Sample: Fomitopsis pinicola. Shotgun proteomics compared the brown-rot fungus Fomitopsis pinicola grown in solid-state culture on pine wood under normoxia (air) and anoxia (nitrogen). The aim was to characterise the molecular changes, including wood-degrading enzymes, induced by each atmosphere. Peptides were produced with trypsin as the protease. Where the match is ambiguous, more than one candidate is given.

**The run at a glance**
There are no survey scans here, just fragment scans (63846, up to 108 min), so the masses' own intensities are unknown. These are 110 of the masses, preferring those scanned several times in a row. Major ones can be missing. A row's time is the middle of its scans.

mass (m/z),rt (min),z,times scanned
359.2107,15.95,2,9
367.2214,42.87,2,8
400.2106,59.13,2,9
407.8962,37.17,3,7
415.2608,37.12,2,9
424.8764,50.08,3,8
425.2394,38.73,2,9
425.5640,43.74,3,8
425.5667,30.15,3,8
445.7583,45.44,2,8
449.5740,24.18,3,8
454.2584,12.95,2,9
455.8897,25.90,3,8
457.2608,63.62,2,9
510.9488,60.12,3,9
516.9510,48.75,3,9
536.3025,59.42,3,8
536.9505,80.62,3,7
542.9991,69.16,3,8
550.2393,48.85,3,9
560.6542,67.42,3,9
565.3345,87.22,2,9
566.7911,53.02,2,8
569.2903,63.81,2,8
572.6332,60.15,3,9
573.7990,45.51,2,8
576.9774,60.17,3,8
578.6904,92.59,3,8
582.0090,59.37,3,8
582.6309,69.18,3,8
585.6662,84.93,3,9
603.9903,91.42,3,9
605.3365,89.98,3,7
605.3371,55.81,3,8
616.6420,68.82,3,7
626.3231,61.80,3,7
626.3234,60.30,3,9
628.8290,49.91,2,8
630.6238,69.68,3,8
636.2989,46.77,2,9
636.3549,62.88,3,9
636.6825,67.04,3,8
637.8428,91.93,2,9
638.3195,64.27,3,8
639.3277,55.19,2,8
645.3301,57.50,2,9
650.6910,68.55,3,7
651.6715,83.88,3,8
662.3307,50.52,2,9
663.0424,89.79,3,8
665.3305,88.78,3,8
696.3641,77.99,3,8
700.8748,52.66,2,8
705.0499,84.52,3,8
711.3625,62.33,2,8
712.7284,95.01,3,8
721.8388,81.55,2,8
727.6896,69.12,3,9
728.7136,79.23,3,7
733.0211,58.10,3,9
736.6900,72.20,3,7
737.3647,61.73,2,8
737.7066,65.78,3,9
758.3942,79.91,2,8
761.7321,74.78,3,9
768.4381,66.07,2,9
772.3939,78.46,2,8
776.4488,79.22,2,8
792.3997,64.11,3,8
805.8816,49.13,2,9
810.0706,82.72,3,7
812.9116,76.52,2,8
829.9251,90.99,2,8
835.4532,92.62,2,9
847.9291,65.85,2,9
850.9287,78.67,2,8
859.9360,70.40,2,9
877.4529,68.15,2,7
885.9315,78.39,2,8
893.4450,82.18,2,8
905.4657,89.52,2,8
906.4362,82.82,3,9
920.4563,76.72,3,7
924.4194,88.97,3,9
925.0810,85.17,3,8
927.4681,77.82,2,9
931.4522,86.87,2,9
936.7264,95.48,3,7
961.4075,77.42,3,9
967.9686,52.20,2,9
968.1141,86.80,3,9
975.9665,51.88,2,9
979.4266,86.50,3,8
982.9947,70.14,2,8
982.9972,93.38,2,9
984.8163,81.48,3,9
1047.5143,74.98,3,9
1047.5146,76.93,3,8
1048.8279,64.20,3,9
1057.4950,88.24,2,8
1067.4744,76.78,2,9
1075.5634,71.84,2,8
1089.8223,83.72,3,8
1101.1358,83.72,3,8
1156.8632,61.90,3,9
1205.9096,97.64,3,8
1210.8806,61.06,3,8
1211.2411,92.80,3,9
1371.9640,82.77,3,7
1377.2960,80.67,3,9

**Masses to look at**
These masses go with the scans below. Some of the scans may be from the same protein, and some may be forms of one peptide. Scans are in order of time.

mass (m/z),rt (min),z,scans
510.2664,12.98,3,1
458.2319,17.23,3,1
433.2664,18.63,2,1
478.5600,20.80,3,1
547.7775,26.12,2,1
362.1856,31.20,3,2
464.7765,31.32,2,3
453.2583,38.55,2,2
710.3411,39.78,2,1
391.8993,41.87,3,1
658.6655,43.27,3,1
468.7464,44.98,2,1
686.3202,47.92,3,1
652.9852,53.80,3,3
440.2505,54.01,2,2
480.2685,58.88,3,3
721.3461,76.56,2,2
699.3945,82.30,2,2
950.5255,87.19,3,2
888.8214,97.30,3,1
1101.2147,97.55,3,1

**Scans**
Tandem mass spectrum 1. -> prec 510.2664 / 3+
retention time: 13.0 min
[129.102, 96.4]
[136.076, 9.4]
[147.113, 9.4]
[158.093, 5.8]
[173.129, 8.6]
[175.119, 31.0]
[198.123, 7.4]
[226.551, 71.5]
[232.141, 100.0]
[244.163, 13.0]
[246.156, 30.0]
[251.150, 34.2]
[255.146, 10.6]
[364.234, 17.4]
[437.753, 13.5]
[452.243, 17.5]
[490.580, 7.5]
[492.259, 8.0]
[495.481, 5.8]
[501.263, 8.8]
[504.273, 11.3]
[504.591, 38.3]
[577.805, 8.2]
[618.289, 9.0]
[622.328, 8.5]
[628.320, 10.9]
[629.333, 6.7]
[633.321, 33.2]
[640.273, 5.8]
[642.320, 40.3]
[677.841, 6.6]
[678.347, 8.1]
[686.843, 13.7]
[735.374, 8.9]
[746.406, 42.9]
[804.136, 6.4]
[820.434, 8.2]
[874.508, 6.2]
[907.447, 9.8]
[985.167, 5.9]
Candidates, best first: {"REIENIRNEEAR": "99%"}
From: Eukaryotic translation initiation factor 3 subunit A (TIF32, S8FHL2, Fomitopsis schrenkii)
Ion assignments:
158.093: y1-NH3
175.119: y1
246.156: y2
492.259: y8-H2O++
501.263: y8++
504.273: b8-H2O++
504.591: precursor-NH3+++
577.805: b9++
618.289: y5
622.328: y10++
633.321: b10-H2O++
642.320: b5
677.841: b11++
678.347: b11++ isotope
686.843: y11++

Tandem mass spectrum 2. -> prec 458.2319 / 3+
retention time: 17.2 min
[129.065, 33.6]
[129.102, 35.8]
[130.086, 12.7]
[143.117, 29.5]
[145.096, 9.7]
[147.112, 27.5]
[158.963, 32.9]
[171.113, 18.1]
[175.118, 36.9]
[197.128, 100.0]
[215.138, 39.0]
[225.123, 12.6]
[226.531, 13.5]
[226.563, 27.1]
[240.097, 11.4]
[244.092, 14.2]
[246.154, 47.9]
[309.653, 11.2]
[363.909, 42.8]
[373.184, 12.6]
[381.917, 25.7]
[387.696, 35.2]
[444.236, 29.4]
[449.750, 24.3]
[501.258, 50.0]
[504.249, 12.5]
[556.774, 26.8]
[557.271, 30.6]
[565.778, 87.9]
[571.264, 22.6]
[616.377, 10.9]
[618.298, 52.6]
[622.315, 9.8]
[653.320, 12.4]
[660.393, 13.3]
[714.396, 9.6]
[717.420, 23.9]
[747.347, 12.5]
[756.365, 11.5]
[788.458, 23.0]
Against scan 1, this peptide measures about 156.10 Da lighter. Recurring here: scan 1's y1, y2, y8++ and y10++.
Candidates, best first: {"EIENIRNEEAR": "99%"}
From: Eukaryotic translation initiation factor 3 subunit A (TIF32, S8FHL2, Fomitopsis schrenkii)
Ion assignments:
175.118: y1
215.138: a2
225.123: b2-H2O
246.154: y2
387.696: y6++
444.236: y7++
501.258: y8++
556.774: y9-H2O++
557.271: y9-NH3++
565.778: y9++
622.315: y10++
756.365: y6-H2O

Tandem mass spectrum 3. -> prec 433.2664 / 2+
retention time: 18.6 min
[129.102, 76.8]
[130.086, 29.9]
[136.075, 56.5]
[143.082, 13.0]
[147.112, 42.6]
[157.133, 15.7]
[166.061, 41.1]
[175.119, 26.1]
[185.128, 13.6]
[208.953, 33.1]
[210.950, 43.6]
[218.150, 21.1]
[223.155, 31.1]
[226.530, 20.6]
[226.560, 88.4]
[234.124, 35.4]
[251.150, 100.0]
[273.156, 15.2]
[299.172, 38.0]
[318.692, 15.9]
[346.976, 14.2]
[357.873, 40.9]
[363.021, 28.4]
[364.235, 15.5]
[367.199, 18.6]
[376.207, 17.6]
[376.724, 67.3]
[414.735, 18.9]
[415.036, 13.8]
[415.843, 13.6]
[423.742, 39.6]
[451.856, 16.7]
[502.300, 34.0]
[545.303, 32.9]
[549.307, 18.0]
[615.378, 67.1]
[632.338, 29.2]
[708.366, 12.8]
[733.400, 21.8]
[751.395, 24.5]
Candidates, best first: {"LHLANVAK": "99%"}
From: Eukaryotic translation initiation factor 3 subunit A (TIF32, S8FHL2, Fomitopsis schrenkii)
Ion assignments:
129.102: y1-H2O
130.086: y1-NH3
147.112: y1
218.150: y2
223.155: a2
251.150: b2
299.172: int. LAN
364.235: b3
376.724: y7++
502.300: y5
615.378: y6

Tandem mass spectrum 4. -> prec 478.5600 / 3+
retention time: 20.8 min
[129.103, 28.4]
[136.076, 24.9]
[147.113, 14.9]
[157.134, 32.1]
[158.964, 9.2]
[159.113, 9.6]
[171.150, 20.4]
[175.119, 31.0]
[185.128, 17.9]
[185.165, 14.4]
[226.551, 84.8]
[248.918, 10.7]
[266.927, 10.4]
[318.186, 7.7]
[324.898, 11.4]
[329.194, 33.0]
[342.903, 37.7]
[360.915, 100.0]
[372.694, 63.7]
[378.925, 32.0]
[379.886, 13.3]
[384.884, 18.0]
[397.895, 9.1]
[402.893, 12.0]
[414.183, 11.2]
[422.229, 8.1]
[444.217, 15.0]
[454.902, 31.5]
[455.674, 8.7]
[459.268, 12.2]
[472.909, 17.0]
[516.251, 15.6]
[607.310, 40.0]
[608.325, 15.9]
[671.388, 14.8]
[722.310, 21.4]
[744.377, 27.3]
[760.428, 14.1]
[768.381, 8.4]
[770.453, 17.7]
Candidates, best first: {"GNKDTPVDYDGPR": "90%"}
From: protein disulfide-isomerase (FOMPIDRAFT_1051692, S8FIU2, Fomitopsis schrenkii)
Ion assignments:
136.076: Y immonium
175.119: y1
329.194: y3
444.217: y4
516.251: b5
722.310: y6

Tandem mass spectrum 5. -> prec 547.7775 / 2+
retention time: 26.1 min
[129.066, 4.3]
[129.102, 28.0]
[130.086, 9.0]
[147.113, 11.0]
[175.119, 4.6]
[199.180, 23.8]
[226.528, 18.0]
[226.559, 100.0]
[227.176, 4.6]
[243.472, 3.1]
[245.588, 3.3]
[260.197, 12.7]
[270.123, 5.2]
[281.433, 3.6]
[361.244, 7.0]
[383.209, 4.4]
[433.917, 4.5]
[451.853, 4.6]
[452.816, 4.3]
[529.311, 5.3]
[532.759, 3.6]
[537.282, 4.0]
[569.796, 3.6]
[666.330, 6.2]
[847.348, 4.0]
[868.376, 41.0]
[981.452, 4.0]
Candidates, best first: {"LISDEAYQR": "99%"}
From: protein-serine/threonine phosphatase (FOMPIDRAFT_1021536, S8FVX8, Fomitopsis schrenkii)
Ion assignments:
175.119: y1
199.180: a2
227.176: b2
537.282: y4
666.330: y5
868.376: y7
981.452: y8

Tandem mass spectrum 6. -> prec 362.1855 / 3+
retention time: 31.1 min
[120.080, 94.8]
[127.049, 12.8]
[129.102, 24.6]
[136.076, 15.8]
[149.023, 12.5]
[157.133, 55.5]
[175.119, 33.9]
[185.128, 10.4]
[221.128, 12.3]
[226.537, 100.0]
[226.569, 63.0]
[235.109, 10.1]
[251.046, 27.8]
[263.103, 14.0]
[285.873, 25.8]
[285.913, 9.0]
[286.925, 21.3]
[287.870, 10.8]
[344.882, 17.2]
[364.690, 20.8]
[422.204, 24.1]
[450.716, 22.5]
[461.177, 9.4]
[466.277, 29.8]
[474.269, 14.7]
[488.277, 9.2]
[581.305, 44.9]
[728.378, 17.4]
Candidates, best first: {"ALGDFDYKR": "99%"}
From: protein-serine/threonine phosphatase (FOMPIDRAFT_1021536, S8FVX8, Fomitopsis schrenkii)
Ion assignments:
120.080: F immonium
136.076: Y immonium
157.133: a2
175.119: y1
185.128: b2
235.109: int. DF-CO
263.103: int. DF
364.690: y5++
422.204: y6++
450.716: y7++
466.277: y3
581.305: y4
728.378: y5

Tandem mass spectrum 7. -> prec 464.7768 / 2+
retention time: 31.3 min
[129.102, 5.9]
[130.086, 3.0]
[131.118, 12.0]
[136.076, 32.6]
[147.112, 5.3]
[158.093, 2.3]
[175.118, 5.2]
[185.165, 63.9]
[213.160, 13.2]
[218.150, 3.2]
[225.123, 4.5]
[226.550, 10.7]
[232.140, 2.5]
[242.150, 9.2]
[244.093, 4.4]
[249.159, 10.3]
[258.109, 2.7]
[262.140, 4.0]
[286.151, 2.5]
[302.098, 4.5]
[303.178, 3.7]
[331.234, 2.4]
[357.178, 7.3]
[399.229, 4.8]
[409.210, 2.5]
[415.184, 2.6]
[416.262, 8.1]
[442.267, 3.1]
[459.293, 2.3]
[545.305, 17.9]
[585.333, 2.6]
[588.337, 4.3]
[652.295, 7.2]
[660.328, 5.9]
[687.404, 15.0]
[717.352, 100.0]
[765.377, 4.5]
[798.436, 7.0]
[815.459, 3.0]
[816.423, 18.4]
Candidates, best first: {"LQVEQLAK": "99%"}
From: Eukaryotic translation initiation factor 3 subunit A (TIF32, S8FHL2, Fomitopsis schrenkii)
Ion assignments:
129.102: y1-H2O
130.086: y1-NH3
147.112: y1
218.150: y2
225.123: b2-NH3
242.150: b2
331.234: y3
399.229: y7-H2O++
442.267: y4-NH3
459.293: y4
588.337: y5
687.404: y6
798.436: y7-NH3
815.459: y7
Further peaks fit a co-eluting peptide: LVGDELAGR (2+), giving y1 175.118, b2 213.160, y2 232.140, y3 303.178, y4 416.262, y5 545.305, y6 660.328, y7 717.352, y8 816.423

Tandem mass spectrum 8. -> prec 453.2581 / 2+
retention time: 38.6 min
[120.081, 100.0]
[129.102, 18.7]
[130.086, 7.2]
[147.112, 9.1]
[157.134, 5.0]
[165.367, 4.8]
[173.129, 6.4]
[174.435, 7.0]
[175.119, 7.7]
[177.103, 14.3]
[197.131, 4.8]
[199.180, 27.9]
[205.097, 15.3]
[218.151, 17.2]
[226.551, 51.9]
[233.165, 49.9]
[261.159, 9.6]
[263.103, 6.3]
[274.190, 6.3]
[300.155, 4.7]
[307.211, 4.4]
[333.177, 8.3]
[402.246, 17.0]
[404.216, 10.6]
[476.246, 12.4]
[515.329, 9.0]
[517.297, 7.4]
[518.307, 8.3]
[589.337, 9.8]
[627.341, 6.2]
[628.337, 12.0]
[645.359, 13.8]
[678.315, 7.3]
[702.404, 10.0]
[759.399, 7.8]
Candidates, best first: {"FIQLADAK": "99%"}
From: Eukaryotic translation initiation factor 3 subunit A (TIF32, S8FHL2, Fomitopsis schrenkii)
Ion assignments:
120.081: F immonium
129.102: y1-H2O
130.086: y1-NH3
147.112: y1
218.151: y2
233.165: a2
261.159: b2
300.155: int. LAD
333.177: y3
404.216: y4
517.297: y5
627.341: y6-H2O
628.337: y6-NH3
645.359: y6
759.399: b7

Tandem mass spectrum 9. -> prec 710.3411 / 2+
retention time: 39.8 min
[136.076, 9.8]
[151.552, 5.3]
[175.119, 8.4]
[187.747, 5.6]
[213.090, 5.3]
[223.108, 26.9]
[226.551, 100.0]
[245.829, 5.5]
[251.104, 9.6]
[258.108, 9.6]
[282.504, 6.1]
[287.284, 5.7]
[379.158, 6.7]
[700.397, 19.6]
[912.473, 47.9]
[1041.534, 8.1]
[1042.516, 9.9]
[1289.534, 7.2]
Candidates, best first: {"SYQEPDSPLVER": "90%"}
From: Uncharacterized protein (FOMPIDRAFT_1036173, S8E9S0, Fomitopsis schrenkii)
Ion assignments:
136.076: Y immonium
175.119: y1
223.108: a2
251.104: b2
258.108: int. QE
379.158: b3
700.397: y6
912.473: y8
1041.534: y9

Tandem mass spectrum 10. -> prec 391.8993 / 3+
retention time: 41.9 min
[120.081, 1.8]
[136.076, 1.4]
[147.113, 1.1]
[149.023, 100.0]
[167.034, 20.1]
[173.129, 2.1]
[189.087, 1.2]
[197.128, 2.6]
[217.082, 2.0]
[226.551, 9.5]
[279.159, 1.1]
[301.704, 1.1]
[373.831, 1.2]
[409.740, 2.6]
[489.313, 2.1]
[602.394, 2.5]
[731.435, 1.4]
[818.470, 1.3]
Candidates, best first: {"ELLSELSVRK": "90%"}
From: Eukaryotic translation initiation factor 3 subunit A (TIF32, S8FHL2, Fomitopsis schrenkii)
Ion assignments:
147.113: y1
301.704: y5++
409.740: y7++
489.313: y4
602.394: y5
731.435: y6
818.470: y7

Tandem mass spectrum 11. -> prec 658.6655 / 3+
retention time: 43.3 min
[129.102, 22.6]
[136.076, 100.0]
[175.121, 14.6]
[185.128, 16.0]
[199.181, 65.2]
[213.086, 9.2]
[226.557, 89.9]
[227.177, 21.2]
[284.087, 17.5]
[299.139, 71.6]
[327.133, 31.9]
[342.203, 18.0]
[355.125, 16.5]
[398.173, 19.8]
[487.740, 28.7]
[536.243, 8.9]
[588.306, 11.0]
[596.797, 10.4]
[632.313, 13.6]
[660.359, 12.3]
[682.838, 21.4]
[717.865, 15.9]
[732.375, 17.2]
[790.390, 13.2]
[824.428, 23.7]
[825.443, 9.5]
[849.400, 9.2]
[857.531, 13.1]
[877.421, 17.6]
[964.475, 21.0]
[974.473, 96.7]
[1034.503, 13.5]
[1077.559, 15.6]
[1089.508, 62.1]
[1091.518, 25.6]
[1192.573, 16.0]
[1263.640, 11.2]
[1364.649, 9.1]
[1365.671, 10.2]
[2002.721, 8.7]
Candidates, best first: {"YYAIVTATGGKSEEELSR": "99%"}
From: Eukaryotic translation initiation factor 3 subunit A (TIF32, S8FHL2, Fomitopsis schrenkii)
Ion assignments:
136.076: Y immonium
175.121: y1
299.139: a2
327.133: b2
398.173: b3
596.797: y11++
632.313: y12++
682.838: y13++
732.375: y14++
824.428: y16++
849.400: y7
1034.503: y9
1091.518: y10
1192.573: y11
1263.640: y12
1364.649: y13
Further peaks fit a co-eluting peptide: IIDPSMAQGVER (2+), giving b2 227.177, b3 342.203, y7 790.390, y8 877.421, y9 974.473, y10 1089.508

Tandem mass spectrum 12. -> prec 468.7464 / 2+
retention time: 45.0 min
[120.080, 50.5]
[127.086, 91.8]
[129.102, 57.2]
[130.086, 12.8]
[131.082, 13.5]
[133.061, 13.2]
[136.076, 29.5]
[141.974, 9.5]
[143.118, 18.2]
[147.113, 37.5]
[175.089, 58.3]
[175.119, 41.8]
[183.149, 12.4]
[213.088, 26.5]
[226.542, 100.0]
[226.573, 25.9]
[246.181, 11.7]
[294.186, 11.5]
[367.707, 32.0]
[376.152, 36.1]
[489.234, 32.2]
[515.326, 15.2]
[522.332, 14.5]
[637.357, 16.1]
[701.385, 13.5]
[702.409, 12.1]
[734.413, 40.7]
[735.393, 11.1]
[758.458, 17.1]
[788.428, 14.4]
Candidates, best first: {"AMPDYLVK": "95%"}
From: Eukaryotic translation initiation factor 3 subunit A (TIF32, S8FHL2, Fomitopsis schrenkii)
Ion assignments:
129.102: y1-H2O
130.086: y1-NH3
136.076: Y immonium
147.113: y1
175.089: a2
246.181: y2
367.707: y6++
376.152: int. PDY
489.234: int. PDYL
522.332: y4
637.357: y5
734.413: y6

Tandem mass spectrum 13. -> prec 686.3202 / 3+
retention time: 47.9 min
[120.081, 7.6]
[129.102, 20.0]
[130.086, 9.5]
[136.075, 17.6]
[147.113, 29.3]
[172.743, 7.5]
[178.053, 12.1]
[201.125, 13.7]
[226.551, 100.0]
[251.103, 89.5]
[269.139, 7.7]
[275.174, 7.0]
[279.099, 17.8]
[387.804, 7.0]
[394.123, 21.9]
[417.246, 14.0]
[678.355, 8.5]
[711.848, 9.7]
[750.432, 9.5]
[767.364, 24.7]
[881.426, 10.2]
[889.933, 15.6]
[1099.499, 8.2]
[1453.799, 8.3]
Candidates, best first: {"DYDLQQESDKAAFEAAQK": "90%"}
From: Eukaryotic translation initiation factor 3 subunit A (TIF32, S8FHL2, Fomitopsis schrenkii)
Ion assignments:
120.081: F immonium
129.102: y1-H2O
130.086: y1-NH3
136.075: Y immonium
147.113: y1
251.103: a2
275.174: y2
279.099: b2
394.123: b3
417.246: y4
711.848: y13++
767.364: y14-NH3++
881.426: y16-NH3++
889.933: y16++

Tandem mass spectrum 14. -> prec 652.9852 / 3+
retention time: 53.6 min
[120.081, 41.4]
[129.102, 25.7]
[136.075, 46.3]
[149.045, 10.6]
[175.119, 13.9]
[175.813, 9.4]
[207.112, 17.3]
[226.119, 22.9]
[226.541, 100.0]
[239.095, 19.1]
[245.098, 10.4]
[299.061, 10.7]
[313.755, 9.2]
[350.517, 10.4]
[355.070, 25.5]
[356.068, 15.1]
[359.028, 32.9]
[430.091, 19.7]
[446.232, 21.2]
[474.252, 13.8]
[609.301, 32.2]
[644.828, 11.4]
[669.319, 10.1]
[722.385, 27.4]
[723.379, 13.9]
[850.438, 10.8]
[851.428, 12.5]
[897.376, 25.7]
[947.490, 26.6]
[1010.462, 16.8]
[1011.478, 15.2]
Candidates, best first: {"YGHPTPDELPQLYSPSR": "90%"}
From: protein-serine/threonine phosphatase (FOMPIDRAFT_1021536, S8FVX8, Fomitopsis schrenkii)
Ion assignments:
136.075: Y immonium
175.119: y1
446.232: y4
474.252: y8++
609.301: y5
722.385: y6
850.438: y7
897.376: b8
947.490: y8
1010.462: b9

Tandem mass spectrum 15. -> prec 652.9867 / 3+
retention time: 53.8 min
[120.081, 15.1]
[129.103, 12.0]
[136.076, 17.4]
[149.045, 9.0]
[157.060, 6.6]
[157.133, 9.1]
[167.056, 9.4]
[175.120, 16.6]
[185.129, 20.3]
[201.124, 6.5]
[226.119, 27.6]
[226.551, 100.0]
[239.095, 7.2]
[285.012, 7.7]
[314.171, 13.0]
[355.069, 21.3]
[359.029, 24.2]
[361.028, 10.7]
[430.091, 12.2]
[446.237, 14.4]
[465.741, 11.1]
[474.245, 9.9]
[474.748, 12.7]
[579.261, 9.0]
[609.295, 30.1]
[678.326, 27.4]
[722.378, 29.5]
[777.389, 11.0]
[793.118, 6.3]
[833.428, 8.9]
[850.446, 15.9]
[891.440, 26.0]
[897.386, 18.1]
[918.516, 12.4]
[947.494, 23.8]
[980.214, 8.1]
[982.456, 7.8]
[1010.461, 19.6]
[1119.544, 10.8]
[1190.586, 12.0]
The same precursor as scan 14 and at about the same time. Shared peaks include that scan's b9, y1, y4, y5, y6, y7, y8 and y8++.
Candidates, best first: {"YGHPTPDELPQLYSPSR": "90%"}
From: protein-serine/threonine phosphatase (FOMPIDRAFT_1021536, S8FVX8, Fomitopsis schrenkii)
Ion assignments:
136.076: Y immonium
175.120: y1
446.237: y4
465.741: y8-NH3++
474.245: y8++
609.295: y5
722.378: y6
833.428: y7-NH3
850.446: y7
897.386: b8
947.494: y8
1010.461: b9
Further peaks fit a co-eluting peptide: IAEVNVVSAMDR (2+), giving b2 185.129, b3 314.171, y5 579.261, y6 678.326, y8 891.440, y10 1119.544, y11 1190.586

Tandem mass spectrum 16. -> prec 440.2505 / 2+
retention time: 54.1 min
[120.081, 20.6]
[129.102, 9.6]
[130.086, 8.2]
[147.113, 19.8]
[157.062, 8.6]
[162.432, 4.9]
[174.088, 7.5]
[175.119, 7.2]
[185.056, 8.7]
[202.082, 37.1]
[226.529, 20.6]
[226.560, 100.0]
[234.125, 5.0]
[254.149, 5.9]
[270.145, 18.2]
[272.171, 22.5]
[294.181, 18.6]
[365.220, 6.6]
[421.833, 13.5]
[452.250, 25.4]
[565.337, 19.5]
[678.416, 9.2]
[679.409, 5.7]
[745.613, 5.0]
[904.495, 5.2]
Candidates, best first: {"SNILSAFK": "99%"}
From: protein disulfide-isomerase (FOMPIDRAFT_1051692, S8FIU2, Fomitopsis schrenkii)
Ion assignments:
120.081: F immonium
129.102: y1-H2O
130.086: y1-NH3
147.113: y1
174.088: a2
185.056: b2-NH3
202.082: b2
294.181: y2
365.220: y3
452.250: y4
565.337: y5
678.416: y6

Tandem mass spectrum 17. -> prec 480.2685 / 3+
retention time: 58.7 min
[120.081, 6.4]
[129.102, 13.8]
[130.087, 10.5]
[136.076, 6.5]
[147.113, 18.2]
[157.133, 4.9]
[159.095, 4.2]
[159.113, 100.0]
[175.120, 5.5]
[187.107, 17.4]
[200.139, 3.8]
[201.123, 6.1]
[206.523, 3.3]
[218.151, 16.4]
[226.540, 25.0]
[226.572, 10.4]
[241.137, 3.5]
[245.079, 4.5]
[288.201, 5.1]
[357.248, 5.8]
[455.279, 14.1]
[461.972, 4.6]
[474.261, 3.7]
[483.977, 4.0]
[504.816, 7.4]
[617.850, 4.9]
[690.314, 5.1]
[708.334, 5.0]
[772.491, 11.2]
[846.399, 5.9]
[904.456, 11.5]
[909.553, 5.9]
Candidates, best first: {"SVEDVHNLLTIAK": "99%"}
From: Eukaryotic translation initiation factor 3 subunit A (TIF32, S8FHL2, Fomitopsis schrenkii)
Ion assignments:
129.102: y1-H2O
130.087: y1-NH3
147.113: y1
159.113: a2
187.107: b2
200.139: y2-H2O
201.123: y2-NH3
218.151: y2
245.079: int. ED
455.279: y8++
474.261: precursor-H2O+++
504.816: y9++
617.850: y11-H2O++
772.491: y7
909.553: y8

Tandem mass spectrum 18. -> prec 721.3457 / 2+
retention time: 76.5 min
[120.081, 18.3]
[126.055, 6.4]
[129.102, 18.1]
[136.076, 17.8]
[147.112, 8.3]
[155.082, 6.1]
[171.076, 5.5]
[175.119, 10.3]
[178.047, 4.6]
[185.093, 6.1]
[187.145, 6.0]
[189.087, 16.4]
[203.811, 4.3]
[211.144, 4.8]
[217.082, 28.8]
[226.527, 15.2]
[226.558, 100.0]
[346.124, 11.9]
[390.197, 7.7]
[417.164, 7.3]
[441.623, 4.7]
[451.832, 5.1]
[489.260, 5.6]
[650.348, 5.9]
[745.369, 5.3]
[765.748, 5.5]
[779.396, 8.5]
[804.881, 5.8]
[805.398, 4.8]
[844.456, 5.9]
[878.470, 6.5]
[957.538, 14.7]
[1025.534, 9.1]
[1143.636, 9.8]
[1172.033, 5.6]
Candidates, best first: {"SEEAFVEFLNEK": "99%"}
From: protein disulfide-isomerase (FOMPIDRAFT_1051692, S8FIU2, Fomitopsis schrenkii)
Ion assignments:
120.081: F immonium
129.102: y1-H2O
147.112: y1
189.087: a2
217.082: b2
346.124: b3
390.197: y3
417.164: b4
650.348: y5
779.396: y6
878.470: y7
1025.534: y8

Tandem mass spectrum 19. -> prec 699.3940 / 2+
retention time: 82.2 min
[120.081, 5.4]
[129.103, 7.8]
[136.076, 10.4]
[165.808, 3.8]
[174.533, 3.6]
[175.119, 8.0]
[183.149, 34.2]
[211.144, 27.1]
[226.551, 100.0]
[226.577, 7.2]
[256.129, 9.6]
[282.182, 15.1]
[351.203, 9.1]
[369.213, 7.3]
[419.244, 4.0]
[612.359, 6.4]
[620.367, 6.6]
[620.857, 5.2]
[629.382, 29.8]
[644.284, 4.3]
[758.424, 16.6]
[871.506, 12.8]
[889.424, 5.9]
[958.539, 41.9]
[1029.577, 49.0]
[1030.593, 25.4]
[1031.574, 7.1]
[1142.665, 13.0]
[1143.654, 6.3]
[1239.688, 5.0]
Candidates, best first: {"SAPLASLEPIMLR": "99%"}
From: Eukaryotic translation initiation factor 3 subunit A (TIF32, S8FHL2, Fomitopsis schrenkii)
Ion assignments:
175.119: y1
183.149: int. PL-CO
211.144: int. PL
256.129: b3
282.182: int. APL
351.203: b4-H2O
369.213: b4
419.244: y3
612.359: y5-NH3
620.367: y11++
629.382: y5
758.424: y6
871.506: y7
958.539: y8
1029.577: y9
1142.665: y10

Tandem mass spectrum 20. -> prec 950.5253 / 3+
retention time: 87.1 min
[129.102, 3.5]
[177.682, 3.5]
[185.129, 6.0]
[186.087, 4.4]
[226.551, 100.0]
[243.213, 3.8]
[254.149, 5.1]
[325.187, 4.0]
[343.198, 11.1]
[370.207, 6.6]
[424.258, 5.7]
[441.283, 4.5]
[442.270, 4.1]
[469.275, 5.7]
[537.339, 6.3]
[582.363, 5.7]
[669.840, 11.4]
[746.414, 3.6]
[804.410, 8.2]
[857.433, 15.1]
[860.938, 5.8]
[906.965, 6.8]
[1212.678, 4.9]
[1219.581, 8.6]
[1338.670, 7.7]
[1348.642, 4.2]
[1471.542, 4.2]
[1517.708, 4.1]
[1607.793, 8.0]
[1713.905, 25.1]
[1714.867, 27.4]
Candidates, best first: {"LAGQVLISALAVPVGLQGEESVAEEGKGK": "90%"}
From: Eukaryotic translation initiation factor 3 subunit A (TIF32, S8FHL2, Fomitopsis schrenkii)
Ion assignments:
129.102: y1-H2O
185.129: b2
370.207: b4
441.283: a5
469.275: b5
582.363: b6
857.433: y17++
906.965: y18++
1219.581: y12

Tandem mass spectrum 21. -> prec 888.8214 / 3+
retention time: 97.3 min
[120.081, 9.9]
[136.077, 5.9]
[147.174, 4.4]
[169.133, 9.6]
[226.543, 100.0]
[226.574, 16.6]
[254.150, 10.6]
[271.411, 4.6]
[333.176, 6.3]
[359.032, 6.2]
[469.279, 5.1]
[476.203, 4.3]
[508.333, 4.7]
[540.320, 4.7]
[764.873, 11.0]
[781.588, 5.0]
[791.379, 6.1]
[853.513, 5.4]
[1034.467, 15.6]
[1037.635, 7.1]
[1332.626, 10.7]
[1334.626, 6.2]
Compared with scan 20, the neutral mass is about 185.11 Da lighter. Recurring here: scan 20's b5. Shifted by that mass, divided by the ion's charge: scan 20's y12 to 1034.467 (y10 here), y17++ to 764.873 (y15++ here).
Candidates, best first: {"LAGQVLISALAVPVGLQGEESVAEEGK": "90%"}
From: Eukaryotic translation initiation factor 3 subunit A (TIF32, S8FHL2, Fomitopsis schrenkii)
Ion assignments:
254.150: int. PVG
333.176: y3
469.279: b5
764.873: y15++
853.513: b9
1034.467: y10
1037.635: b11
1332.626: y13

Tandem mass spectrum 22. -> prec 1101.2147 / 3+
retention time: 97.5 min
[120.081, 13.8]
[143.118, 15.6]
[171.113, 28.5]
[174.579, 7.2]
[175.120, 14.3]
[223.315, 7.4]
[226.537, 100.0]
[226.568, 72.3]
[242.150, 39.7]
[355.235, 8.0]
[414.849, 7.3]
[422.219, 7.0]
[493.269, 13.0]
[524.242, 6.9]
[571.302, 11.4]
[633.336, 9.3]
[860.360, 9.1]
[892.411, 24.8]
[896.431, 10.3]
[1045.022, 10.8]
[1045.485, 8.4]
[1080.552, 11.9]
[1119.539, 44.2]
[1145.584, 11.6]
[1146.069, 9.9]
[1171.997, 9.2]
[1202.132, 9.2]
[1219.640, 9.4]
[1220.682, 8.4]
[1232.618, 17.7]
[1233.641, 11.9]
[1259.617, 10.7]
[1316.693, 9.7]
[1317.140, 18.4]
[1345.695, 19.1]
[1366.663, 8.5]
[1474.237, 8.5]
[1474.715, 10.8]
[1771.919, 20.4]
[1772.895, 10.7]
Candidates, best first: {"AVALTDVDDLEASETPESILLGAVSGDQSKDR": "90%"}
From: Eukaryotic translation initiation factor 3 subunit A (TIF32, S8FHL2, Fomitopsis schrenkii)
Ion assignments:
143.118: a2
171.113: b2
175.120: y1
242.150: b3
355.235: b4
571.302: b6
633.336: y5
892.411: y8
1045.022: y20++
1045.485: y10-NH3
1080.552: y21++
1119.539: y11
1232.618: y12
1345.695: y13
1771.919: y17

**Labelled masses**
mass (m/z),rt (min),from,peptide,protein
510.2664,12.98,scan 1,REIENIRNEEAR,TIF32
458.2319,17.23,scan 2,EIENIRNEEAR,TIF32
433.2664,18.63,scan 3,LHLANVAK,TIF32
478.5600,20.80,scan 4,GNKDTPVDYDGPR,protein disulfide-isomerase (S8FIU2)
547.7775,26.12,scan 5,LISDEAYQR,protein-serine/threonine phosphatase (S8FVX8)
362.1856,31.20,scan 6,ALGDFDYKR,protein-serine/threonine phosphatase (S8FVX8)
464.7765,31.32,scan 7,LQVEQLAK,TIF32
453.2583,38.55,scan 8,FIQLADAK,TIF32
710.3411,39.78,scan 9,SYQEPDSPLVER,Uncharacterized protein (S8E9S0)
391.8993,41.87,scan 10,ELLSELSVRK,TIF32
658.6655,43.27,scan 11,YYAIVTATGGKSEEELSR,TIF32
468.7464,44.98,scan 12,AMPDYLVK,TIF32
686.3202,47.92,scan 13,DYDLQQESDKAAFEAAQK,TIF32
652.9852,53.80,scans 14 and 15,YGHPTPDELPQLYSPSR,protein-serine/threonine phosphatase (S8FVX8)
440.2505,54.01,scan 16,SNILSAFK,protein disulfide-isomerase (S8FIU2)
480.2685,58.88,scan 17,SVEDVHNLLTIAK,TIF32
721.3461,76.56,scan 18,SEEAFVEFLNEK,protein disulfide-isomerase (S8FIU2)
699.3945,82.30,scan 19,SAPLASLEPIMLR,TIF32
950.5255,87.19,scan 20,LAGQVLISALAVPVGLQGEESVAEEGKGK,TIF32
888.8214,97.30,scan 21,LAGQVLISALAVPVGLQGEESVAEEGK,TIF32
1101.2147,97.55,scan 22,AVALTDVDDLEASETPESILLGAVSGDQSKDR,TIF32

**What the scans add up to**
- Scans 1, 2, 3, 7, 8, 10, 11, 12, 13, 17, 19, 20, 21 and 22: 14 peptides of Eukaryotic translation initiation factor 3 subunit A (TIF32, S8FHL2, Fomitopsis schrenkii). These scans cover residues 41-53, 93-100, 111-142, 205-212, 254-266, 301-347, 587-596, 633-644, 674-681, 715-732 and 755-762 of its 1017 residues.
- Scans 4, 16 and 18: 3 peptides of protein disulfide-isomerase (FOMPIDRAFT_1051692, S8FIU2, Fomitopsis schrenkii). These scans cover residues 227-251 and 351-358 of its 371 residues.
- Scans 5, 6, 14 and 15: 3 peptides of protein-serine/threonine phosphatase (FOMPIDRAFT_1021536, S8FVX8, Fomitopsis schrenkii). These scans cover residues 80-88, 189-197 and 311-327 of its 525 residues.